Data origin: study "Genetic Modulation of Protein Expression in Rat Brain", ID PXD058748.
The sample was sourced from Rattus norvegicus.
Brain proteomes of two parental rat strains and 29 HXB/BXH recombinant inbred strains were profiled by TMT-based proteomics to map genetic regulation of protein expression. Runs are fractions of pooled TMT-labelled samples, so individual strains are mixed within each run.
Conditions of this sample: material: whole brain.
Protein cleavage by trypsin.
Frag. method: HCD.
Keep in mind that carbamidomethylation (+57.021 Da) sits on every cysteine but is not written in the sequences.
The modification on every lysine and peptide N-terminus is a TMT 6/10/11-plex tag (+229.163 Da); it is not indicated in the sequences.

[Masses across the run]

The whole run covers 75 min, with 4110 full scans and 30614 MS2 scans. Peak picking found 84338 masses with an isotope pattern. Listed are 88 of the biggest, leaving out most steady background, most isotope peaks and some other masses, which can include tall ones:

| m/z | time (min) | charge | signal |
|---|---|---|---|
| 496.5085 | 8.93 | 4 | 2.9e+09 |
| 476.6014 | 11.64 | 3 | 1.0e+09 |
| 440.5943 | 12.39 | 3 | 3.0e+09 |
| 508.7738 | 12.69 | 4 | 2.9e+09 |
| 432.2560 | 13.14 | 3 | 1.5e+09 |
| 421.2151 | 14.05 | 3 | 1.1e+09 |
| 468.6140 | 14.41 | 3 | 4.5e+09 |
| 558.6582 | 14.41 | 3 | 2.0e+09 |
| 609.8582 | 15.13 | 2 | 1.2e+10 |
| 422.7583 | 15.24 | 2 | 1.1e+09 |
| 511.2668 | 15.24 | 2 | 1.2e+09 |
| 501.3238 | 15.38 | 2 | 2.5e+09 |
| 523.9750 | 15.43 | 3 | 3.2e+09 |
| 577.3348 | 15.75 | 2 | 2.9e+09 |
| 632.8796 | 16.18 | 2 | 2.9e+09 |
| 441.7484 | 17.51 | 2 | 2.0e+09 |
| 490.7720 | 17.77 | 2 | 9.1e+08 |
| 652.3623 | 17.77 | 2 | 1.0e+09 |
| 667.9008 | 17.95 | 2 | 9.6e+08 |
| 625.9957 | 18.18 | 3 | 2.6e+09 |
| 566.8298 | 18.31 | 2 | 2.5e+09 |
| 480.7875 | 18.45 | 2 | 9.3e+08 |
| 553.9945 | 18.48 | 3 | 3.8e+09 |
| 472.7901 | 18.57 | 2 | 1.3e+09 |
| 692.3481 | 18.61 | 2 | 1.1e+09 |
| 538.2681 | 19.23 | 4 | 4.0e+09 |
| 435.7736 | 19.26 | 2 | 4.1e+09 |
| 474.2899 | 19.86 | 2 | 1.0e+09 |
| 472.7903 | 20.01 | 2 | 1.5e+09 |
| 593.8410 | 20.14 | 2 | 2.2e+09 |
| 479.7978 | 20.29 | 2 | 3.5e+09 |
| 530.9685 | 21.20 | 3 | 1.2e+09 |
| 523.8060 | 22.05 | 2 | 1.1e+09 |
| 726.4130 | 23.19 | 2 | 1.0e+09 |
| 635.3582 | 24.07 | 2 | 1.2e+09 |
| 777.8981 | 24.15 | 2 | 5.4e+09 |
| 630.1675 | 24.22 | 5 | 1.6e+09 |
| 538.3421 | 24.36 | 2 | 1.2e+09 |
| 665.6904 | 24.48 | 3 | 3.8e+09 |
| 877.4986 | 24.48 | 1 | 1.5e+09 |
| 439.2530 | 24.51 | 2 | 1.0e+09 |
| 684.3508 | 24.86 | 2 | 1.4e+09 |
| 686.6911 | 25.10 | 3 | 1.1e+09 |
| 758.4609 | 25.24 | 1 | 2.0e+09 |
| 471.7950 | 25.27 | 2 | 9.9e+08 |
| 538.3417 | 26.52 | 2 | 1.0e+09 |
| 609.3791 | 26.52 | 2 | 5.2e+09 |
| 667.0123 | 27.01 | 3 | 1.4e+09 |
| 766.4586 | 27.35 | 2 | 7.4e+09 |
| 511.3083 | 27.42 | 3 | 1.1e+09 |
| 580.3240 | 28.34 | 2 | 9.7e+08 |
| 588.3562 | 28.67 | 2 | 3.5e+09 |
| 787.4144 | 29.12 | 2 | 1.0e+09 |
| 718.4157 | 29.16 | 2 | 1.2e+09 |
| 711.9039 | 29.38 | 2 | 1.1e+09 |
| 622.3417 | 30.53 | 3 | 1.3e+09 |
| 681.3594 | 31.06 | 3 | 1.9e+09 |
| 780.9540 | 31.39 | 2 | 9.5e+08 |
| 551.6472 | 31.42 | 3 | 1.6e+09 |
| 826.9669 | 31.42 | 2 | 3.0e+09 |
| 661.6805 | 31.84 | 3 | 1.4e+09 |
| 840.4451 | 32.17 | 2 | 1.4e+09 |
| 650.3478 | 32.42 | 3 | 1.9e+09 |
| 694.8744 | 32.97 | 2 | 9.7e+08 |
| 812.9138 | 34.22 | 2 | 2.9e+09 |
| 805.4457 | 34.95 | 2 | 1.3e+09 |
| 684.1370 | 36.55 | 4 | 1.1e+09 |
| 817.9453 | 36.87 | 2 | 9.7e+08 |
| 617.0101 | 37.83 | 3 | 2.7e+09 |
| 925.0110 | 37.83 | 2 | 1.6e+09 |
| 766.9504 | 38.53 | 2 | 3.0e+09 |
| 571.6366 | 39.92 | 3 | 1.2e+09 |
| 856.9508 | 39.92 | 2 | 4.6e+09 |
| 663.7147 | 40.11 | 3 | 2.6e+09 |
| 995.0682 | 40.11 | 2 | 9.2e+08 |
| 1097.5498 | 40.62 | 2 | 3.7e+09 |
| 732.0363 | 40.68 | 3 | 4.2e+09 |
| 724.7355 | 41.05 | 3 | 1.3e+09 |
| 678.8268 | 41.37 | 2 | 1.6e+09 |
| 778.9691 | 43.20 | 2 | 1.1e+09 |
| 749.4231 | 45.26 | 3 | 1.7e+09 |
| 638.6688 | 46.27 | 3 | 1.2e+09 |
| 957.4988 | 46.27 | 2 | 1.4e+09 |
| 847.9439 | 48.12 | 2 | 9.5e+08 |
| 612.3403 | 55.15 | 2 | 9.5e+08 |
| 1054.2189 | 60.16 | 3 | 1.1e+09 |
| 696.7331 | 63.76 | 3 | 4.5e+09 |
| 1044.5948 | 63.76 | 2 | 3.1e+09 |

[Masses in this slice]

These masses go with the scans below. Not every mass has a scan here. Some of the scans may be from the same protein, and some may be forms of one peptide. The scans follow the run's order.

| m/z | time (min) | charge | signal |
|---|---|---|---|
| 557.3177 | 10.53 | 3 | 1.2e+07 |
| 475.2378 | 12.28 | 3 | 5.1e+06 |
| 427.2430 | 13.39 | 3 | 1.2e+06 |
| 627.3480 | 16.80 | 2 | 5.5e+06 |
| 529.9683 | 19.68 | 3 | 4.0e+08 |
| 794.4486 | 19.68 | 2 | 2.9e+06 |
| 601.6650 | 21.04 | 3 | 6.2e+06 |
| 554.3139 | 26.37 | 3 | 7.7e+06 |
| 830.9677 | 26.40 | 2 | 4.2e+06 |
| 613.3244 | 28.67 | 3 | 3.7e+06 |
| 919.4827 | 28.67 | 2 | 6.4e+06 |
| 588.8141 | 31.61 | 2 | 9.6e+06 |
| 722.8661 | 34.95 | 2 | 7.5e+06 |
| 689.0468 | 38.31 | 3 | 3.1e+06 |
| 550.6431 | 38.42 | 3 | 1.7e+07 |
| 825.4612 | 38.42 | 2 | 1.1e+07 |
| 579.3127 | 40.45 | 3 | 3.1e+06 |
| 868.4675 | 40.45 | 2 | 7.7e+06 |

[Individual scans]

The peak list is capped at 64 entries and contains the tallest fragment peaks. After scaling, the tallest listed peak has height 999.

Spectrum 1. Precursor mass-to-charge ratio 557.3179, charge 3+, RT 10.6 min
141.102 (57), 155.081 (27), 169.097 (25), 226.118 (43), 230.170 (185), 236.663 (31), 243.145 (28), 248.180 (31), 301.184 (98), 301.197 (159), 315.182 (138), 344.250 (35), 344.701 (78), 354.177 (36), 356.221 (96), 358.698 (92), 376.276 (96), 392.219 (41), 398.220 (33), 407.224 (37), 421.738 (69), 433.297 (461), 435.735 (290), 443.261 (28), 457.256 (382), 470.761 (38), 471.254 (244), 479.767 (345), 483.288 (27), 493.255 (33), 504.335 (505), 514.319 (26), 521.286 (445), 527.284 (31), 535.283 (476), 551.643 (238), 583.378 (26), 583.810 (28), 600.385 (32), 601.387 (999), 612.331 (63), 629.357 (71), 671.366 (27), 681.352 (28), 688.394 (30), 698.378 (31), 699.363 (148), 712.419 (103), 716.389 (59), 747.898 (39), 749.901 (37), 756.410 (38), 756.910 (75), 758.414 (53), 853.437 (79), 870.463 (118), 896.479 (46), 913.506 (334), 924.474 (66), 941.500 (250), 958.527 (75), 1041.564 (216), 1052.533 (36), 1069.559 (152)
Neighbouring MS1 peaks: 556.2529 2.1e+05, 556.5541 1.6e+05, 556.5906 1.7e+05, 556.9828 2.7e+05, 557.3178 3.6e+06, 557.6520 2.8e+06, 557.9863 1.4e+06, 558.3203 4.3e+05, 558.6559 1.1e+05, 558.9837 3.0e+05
Possible sequences:
- RNESPGAQPAGK 99%
Protein: Regulator of G-protein signaling 3 (Rgs3, P49797)
Peaks accounted for:
601.387 → y4
504.335 → y3
535.283 → b8++
433.297 → y2
913.506 → a7
435.735 → b6++
941.500 → b7
471.254 → b7++
551.643 → prec-NH3+++
1041.564 → a8
230.170 → tag ion
301.197 → y4++
1069.559 → b8
699.363 → b4-NH3
315.182 → b3++
870.463 → b6
712.419 → y5-NH3
376.276 → y1
358.698 → b4++
853.437 → b6-NH3
629.357 → b3
924.474 → b7-NH3
612.331 → b3-NH3
716.389 → b4
141.102 → int PA-CO
226.118 → int QP
407.224 → b5++
1052.533 → b8-NH3
354.177 → int PGAQ
398.220 → b5-H2O++
698.378 → b4-H2O
688.394 → a4
583.810 → b9++
483.288 → b2-NH3
155.081 → int PG
583.378 → y4-H2O
169.097 → int PA

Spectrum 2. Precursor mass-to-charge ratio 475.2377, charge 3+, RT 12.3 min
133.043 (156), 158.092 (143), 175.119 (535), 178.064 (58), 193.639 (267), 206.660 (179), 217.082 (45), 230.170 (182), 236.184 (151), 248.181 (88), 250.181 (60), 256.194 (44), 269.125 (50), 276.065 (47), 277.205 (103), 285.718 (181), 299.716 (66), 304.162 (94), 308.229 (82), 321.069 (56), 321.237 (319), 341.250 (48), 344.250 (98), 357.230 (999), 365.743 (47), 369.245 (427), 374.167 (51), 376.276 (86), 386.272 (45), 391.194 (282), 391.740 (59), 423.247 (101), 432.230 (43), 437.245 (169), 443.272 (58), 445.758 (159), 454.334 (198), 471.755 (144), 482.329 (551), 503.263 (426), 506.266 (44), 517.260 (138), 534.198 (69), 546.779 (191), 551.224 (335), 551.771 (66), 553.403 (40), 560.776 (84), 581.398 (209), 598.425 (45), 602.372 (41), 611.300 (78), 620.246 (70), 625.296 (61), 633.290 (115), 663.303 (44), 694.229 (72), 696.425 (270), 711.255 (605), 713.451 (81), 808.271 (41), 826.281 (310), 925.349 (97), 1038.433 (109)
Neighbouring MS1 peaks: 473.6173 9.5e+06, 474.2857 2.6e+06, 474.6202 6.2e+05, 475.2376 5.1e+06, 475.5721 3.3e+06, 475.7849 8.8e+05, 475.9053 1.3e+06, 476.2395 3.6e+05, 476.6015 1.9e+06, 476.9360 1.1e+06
Possible sequences:
- RLVDCCSER 99%
Protein: MAP kinase-activating death domain protein (Madd, O08873)
Peaks accounted for:
357.230 → b4++
711.255 → y5
482.329 → b2-NH3
175.119 → y1
551.224 → y4
826.281 → y6
391.194 → y3
696.425 → b4-NH3
193.639 → b1++
581.398 → b3-NH3
230.170 → tag ion
437.245 → b5++
133.043 → immonium C(cam)
158.092 → y1-NH3
517.260 → b6++
1038.433 → y8
925.349 → y7
304.162 → y2
560.776 → b7++
713.451 → b4
694.229 → y5-NH3
534.198 → y4-NH3
299.716 → b3++
551.771 → b7-H2O++
625.296 → b8++
250.181 → b2++
321.069 → int CC
374.167 → y3-NH3
276.065 → int DC
217.082 → int SE
386.272 → b1
598.425 → b3
808.271 → y6-H2O

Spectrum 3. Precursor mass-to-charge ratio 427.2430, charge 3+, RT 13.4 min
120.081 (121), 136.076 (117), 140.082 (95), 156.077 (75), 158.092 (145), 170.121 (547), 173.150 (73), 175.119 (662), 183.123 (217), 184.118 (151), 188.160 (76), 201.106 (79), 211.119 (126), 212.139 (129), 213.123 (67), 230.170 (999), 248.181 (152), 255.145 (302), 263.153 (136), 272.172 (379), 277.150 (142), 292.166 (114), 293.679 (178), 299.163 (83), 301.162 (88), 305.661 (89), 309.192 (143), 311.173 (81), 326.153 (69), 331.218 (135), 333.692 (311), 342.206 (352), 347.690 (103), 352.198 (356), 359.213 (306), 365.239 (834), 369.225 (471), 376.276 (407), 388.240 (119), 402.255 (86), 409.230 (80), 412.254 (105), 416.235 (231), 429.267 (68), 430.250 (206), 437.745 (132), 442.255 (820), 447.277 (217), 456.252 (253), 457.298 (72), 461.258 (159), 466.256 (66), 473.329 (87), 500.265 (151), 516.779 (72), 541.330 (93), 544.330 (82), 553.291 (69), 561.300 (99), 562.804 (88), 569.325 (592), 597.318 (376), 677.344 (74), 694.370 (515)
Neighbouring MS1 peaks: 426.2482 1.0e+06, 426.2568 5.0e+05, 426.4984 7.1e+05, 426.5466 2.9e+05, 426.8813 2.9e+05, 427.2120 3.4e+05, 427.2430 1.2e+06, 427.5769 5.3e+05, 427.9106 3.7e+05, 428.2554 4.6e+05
Possible sequences:
- EARPPMPPR 99%
Protein: Ribosomal protein S6 kinase delta-1 (Rps6kc1, A0A0G2KB60)
Peaks accounted for:
230.170 → tag ion
175.119 → y1
569.325 → b3-NH3
694.370 → y6
369.225 → y3
272.172 → y2
597.318 → y5
352.198 → y3-NH3
342.206 → b4++
333.692 → b4-NH3++
359.213 → b1
255.145 → y2-NH3
456.252 → b6++
430.250 → b2
293.679 → b3++
461.258 → y8++
500.265 → y4
158.092 → y1-NH3
331.218 → a1
347.690 → y6++
402.255 → a2
299.163 → y5++
677.344 → y6-NH3
326.153 → int PPM

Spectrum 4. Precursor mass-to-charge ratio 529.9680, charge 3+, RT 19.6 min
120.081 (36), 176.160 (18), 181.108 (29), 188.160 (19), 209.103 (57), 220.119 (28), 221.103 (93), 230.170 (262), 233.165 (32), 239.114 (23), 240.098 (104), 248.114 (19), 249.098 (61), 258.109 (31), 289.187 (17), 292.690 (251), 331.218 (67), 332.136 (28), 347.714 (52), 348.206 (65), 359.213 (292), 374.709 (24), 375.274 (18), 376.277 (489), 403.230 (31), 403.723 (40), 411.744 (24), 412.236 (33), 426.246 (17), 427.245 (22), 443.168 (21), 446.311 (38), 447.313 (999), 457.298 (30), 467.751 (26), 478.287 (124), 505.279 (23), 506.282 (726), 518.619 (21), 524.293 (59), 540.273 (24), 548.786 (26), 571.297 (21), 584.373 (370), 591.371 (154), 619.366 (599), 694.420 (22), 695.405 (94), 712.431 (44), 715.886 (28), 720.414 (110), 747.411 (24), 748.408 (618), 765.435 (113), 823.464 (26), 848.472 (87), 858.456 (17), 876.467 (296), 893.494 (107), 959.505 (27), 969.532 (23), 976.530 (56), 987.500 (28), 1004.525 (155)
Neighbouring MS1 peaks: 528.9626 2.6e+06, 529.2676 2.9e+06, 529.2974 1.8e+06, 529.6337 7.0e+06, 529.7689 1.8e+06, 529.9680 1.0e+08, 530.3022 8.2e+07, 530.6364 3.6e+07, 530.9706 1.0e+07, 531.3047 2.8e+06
Possible sequences:
- EFIEQQHAK 99%
Protein: NADH dehydrogenase [ubiquinone] 1 beta subcomplex subunit 10 (Ndufb10, A6HCX0)
Peaks accounted for:
447.313 → y2
506.282 → b2
748.408 → b4
619.366 → b3
376.277 → y1
584.373 → y3
876.467 → b5
359.213 → b1
230.170 → tag ion
292.690 → y3++
1004.525 → b6
591.371 → a3
478.287 → a2
720.414 → a4
240.098 → int EQ-H2O
695.405 → y4-NH3
848.472 → a5
331.218 → a1
348.206 → y4-NH3++
524.293 → prec-NH3+++
209.103 → int HA
976.530 → a6
712.431 → y4
120.081 → immonium F
412.236 → y5-NH3++
258.109 → int EQ
181.108 → int HA-CO
987.500 → b6-NH3
823.464 → y5-NH3
969.532 → y6
694.420 → y4-H2O
571.297 → b7++
858.456 → b5-H2O

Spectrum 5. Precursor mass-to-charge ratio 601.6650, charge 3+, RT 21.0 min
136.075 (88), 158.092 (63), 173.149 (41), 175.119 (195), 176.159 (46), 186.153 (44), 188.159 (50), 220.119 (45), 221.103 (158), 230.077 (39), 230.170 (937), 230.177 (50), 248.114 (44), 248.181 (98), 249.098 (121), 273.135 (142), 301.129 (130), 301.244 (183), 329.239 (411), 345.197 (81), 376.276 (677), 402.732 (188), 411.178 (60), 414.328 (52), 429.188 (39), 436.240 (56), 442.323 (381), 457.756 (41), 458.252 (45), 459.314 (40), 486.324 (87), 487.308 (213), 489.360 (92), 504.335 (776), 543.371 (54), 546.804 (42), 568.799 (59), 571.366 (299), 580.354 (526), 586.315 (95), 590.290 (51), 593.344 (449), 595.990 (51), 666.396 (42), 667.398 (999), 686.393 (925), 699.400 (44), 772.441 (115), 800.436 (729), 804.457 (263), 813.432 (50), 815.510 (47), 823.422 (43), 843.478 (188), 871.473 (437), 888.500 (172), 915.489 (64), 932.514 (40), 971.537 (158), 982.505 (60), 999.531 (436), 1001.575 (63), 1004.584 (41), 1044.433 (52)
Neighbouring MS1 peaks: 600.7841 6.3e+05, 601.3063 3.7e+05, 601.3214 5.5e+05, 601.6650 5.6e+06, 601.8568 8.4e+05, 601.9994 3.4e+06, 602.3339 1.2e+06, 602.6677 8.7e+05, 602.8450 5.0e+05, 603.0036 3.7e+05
Possible sequences:
- VIEDNAQHYQK 99%
Protein: GRIP and coiled-coil domain-containing protein 2 (Gcc2, D3ZZL9)
Peaks accounted for:
667.398 → y3
230.170 → tag ion
686.393 → b4
504.335 → y2
800.436 → b5
376.276 → y1
871.473 → b6
999.531 → b7
329.239 → b1
442.323 → b2
571.366 → b3
804.457 → y4
487.308 → y2-NH3
402.732 → y4++
843.478 → a6
301.244 → a1
971.537 → a7
273.135 → int HY-CO
301.129 → int HY
772.441 → a5
136.075 → immonium Y
486.324 → y2-H2O
915.489 → y5-NH3
982.505 → b7-NH3
568.799 → b8++
543.371 → a3
414.328 → a2
595.990 → prec-NH3+++
458.252 → y5-NH3++
932.514 → y5
230.077 → int DN
429.188 → int QHY

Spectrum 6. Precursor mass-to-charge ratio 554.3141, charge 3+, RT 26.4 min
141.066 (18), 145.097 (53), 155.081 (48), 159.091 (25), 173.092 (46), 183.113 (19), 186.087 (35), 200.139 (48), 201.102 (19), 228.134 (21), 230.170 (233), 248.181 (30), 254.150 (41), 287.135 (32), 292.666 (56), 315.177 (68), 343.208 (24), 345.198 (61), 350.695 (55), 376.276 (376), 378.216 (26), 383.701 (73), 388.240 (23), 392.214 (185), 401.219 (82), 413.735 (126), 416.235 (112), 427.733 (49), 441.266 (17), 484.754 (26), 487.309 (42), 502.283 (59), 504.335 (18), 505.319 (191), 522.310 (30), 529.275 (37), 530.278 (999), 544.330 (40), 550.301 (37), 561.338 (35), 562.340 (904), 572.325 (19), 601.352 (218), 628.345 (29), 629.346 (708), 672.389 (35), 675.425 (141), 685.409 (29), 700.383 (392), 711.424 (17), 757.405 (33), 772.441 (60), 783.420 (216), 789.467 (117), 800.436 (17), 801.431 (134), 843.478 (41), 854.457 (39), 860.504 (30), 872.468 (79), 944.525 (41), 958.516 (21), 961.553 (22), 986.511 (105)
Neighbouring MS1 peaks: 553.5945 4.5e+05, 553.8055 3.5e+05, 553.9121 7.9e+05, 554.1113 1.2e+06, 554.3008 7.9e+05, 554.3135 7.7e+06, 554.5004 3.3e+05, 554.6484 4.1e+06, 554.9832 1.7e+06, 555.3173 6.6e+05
Possible sequences:
- DANVATANLGEK 99%
Protein: Secretogranin-1 (Chgb, O35314)
Peaks accounted for:
530.278 → b3
562.340 → y3
629.346 → b4
700.383 → b5
376.276 → y1
230.170 → tag ion
601.352 → a4
783.420 → b6-H2O
505.319 → y2
675.425 → y4
801.431 → b6
789.467 → y5
416.235 → b2
986.511 → b8
872.468 → b7
345.198 → b1
772.441 → y5-NH3
502.283 → a3
145.097 → int AT-CO
155.081 → int AT-H2O
200.139 → int NL-CO
173.092 → int AT
487.309 → y2-H2O
944.525 → y7-NH3
843.478 → y6-NH3
544.330 → y3-H2O
854.457 → b7-H2O
186.087 → int AN
672.389 → a5
287.135 → int TAN
860.504 → y6
388.240 → a2
961.553 → y7
228.134 → int NL
958.516 → a8

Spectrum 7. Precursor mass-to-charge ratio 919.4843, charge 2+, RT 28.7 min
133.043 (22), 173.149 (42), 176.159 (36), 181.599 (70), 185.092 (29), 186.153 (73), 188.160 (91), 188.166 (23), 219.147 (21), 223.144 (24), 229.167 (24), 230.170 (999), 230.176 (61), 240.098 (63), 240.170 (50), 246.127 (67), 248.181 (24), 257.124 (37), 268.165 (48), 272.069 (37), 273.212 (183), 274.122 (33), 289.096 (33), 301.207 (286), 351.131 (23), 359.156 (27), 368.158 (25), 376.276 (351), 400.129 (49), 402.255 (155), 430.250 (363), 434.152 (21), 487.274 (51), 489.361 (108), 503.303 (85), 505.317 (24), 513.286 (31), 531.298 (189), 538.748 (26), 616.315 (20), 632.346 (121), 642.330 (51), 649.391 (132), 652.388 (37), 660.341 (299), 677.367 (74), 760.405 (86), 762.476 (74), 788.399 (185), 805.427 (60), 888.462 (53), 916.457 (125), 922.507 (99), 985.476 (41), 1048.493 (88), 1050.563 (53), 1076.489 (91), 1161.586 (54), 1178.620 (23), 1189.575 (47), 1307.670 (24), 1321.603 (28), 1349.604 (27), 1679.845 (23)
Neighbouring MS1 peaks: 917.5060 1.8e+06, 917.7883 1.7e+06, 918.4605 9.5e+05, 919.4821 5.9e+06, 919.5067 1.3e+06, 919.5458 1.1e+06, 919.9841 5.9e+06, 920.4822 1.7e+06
Possible sequences:
- AETEQQCLCLK 99%
Protein: GRIP and coiled-coil domain-containing protein 2 (Gcc2, D3ZZL9)
Peaks accounted for:
230.170 → tag ion
430.250 → b2
376.276 → y1
660.341 → b4
301.207 → b1
531.298 → b3
788.399 → b5
273.212 → a1
402.255 → a2
649.391 → y3
916.457 → b6
632.346 → a4
489.361 → y2
922.507 → y5
1076.489 → b7
1048.493 → a7
760.405 → a5
503.303 → a3
762.476 → y4
246.127 → int CL-CO
1161.586 → a8
1050.563 → y6
888.462 → a6
642.330 → b4-H2O
1189.575 → b8
257.124 → int QQ
289.096 → int QC
274.122 → int CL
513.286 → b3-H2O
1321.603 → a9
1349.604 → b9
359.156 → int TEQ
1307.670 → y8
1178.620 → y7
133.043 → immonium C(cam)
434.152 → int CLC

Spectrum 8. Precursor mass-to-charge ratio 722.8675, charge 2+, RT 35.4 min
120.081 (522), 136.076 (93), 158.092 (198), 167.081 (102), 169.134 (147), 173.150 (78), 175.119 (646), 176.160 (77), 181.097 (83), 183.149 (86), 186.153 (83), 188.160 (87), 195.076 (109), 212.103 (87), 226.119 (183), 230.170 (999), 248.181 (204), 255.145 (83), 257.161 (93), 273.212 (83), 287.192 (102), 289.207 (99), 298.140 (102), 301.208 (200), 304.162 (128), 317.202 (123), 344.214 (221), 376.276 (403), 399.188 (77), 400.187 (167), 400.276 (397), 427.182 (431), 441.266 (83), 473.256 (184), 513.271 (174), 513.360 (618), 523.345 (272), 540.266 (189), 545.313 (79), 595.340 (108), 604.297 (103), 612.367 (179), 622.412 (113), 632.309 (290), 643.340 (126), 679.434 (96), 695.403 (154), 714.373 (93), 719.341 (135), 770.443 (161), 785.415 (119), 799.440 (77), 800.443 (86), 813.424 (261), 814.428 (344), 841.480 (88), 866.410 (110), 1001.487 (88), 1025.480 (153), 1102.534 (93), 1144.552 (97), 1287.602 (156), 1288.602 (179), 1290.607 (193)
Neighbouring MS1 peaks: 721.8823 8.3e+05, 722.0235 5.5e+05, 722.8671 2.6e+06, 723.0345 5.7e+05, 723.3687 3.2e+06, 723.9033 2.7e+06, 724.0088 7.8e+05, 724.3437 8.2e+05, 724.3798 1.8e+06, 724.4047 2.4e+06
Possible sequences:
- SAEDSFTGFVR 99%
Protein: LLGL scribble cell polarity complex component 2 (Llgl2, A0A8I5Y153)
Peaks accounted for:
230.170 → tag ion
175.119 → y1
120.081 → immonium F
632.309 → b4
813.424 → y7
158.092 → y1-NH3
719.341 → b5
317.202 → b1
866.410 → b6
289.207 → a1
257.161 → y2-NH3

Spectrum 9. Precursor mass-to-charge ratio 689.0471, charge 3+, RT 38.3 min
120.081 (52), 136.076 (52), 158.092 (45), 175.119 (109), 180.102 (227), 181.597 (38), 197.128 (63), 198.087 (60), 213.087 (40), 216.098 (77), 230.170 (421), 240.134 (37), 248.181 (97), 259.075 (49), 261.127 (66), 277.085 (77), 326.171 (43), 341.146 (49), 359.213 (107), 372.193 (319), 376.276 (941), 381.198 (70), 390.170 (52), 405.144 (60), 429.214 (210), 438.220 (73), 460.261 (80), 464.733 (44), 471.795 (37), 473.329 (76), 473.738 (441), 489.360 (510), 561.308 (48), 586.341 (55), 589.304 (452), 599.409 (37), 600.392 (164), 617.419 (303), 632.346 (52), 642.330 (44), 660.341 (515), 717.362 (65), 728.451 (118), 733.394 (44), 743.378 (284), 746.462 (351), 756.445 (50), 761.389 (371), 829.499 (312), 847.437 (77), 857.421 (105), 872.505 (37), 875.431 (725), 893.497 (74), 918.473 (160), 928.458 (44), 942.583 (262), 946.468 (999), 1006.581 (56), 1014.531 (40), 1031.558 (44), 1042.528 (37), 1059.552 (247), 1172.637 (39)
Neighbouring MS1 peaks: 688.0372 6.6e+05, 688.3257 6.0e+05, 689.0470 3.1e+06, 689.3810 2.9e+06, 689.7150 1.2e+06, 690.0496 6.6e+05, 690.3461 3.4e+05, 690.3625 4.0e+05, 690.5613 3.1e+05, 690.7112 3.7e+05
Possible sequences:
- ETEATNAILM[Oxidation]EQIK 99%
Protein: GRIP and coiled-coil domain-containing protein 2 (Gcc2, D3ZZL9)
Peaks accounted for:
946.468 → b7
376.276 → y1
875.431 → b6
660.341 → b4
489.360 → y2
589.304 → b3
230.170 → tag ion
761.389 → b5
746.462 → y4
829.499 → y5-CH4SO
617.419 → y3
743.378 → b5-H2O
942.583 → y6-CH4SO
1059.552 → b8
600.392 → y3-NH3
918.473 → a7
728.451 → y4-H2O
359.213 → b1
857.421 → b6-H2O
460.261 → b2
277.085 → int M[Oxidation]E
847.437 → a6
216.098 → int TN
893.497 → y5
261.127 → int LM[Oxidation]
405.144 → int M[Oxidation]EQ
198.087 → int TN-H2O
1006.581 → y6
632.346 → a4
390.170 → int LM[Oxidation]E
259.075 → int M[Oxidation]E-H2O
561.308 → a3
733.394 → a5
928.458 → b7-H2O
1031.558 → a8
642.330 → b4-H2O
1172.637 → b9
599.409 → y3-H2O
1042.528 → b8-NH3

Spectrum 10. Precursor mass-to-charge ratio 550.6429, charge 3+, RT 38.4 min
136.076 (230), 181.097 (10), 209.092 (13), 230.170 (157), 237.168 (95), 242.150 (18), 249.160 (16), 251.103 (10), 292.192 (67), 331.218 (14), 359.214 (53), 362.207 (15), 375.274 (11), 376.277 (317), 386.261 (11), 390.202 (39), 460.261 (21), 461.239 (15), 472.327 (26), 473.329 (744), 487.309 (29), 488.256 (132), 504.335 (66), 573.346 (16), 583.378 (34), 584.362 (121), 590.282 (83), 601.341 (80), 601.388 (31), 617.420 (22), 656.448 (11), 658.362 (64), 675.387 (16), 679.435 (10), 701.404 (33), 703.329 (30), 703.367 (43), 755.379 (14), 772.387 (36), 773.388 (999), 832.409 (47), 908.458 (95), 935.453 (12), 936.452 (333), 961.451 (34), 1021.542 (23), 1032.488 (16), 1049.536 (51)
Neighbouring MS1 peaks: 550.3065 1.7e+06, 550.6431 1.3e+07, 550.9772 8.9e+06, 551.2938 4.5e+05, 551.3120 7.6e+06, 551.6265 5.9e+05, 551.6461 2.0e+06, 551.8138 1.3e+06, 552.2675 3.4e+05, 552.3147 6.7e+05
Possible sequences:
- EELGDYLQPK 99%
Protein: Large ribosomal subunit protein mL46 (Mrpl46, Q5RK00)
Peaks accounted for:
773.388 → b5
473.329 → y2
936.452 → b6
376.277 → y1
136.076 → immonium Y
230.170 → tag ion
488.256 → b2
584.362 → y3-NH3
908.458 → a6
237.168 → y2++
601.341 → b3
658.362 → b4
359.214 → b1
1049.536 → b7
583.378 → y3-H2O
601.388 → y3
1021.542 → a7
460.261 → a2
242.150 → int LQ
573.346 → a3
755.379 → b5-H2O
331.218 → a1

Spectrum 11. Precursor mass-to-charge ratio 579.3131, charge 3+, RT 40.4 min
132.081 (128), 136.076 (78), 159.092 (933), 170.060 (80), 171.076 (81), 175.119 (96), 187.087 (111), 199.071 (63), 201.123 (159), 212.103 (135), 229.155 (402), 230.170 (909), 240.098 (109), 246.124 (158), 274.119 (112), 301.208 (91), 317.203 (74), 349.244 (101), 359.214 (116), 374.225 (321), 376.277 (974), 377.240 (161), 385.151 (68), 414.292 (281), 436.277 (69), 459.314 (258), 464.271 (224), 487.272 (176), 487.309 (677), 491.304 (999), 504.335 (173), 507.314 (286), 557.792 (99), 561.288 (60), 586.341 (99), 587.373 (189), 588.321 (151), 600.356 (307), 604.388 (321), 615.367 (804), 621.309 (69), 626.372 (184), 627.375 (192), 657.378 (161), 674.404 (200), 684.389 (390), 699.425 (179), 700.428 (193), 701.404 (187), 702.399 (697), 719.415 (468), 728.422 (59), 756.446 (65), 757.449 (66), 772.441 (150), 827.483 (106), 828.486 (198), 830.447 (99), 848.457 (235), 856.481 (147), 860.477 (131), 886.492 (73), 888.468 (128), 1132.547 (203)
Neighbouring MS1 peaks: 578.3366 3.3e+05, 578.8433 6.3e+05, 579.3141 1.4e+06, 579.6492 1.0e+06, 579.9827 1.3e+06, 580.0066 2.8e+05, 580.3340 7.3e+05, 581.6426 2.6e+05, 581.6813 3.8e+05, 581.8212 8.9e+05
Possible sequences:
- SGLQSWEDIDK 99%
Protein: Tubulin-specific chaperone cofactor E-like protein (Tbcel, Q5PQJ7)
Peaks accounted for:
491.304 → y2
376.277 → y1
159.092 → immonium W
230.170 → tag ion
615.367 → b4
702.399 → b5
487.309 → b3
719.415 → y4
684.389 → b5-H2O
374.225 → b2
604.388 → y3
459.314 → a3
848.457 → y5
1132.547 → b8
674.404 → a5
587.373 → a4
701.404 → y4-H2O
246.124 → int SW-CO
274.119 → int SW
830.447 → y5-H2O
317.203 → b1
561.288 → y7++

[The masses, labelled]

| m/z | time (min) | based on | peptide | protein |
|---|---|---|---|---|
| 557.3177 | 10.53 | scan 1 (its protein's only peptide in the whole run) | RNESPGAQPAGK | Rgs3 (rests on one peptide) |
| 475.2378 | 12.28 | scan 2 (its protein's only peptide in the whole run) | RLVDCCSER | Madd (rests on one peptide) |
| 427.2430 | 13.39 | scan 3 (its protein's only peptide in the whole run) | EARPPMPPR | Rps6kc1 (rests on one peptide) |
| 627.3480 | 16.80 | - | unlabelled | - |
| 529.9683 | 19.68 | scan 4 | EFIEQQHAK | Ndufb10 |
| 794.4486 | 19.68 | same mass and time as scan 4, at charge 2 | EFIEQQHAK | Ndufb10 |
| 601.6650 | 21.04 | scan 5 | VIEDNAQHYQK | Gcc2 |
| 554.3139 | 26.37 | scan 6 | DANVATANLGEK | Chgb |
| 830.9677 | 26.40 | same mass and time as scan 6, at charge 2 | DANVATANLGEK | Chgb |
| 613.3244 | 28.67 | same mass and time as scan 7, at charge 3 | AETEQQCLCLK | Gcc2 |
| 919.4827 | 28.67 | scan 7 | AETEQQCLCLK | Gcc2 |
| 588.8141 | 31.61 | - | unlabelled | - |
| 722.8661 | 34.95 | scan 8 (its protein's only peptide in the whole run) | SAEDSFTGFVR | Llgl2 (rests on one peptide) |
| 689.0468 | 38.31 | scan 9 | ETEATNAILM[Oxidation]EQIK | Gcc2 |
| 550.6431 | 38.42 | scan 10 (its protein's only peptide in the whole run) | EELGDYLQPK | Mrpl46 (rests on one peptide) |
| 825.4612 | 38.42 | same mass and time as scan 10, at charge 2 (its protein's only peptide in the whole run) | EELGDYLQPK | Mrpl46 (rests on one peptide) |
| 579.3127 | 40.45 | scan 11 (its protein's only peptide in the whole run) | SGLQSWEDIDK | Tbcel (rests on one peptide) |
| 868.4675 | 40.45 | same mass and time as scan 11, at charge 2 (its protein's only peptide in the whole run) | SGLQSWEDIDK | Tbcel (rests on one peptide) |

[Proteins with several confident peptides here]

- Scans 5, 7 and 9: 3 peptides of GRIP and coiled-coil domain-containing protein 2 (Gcc2, D3ZZL9). These scans cover residues 85-95, 221-231 and 1576-1589 of its 1679 residues.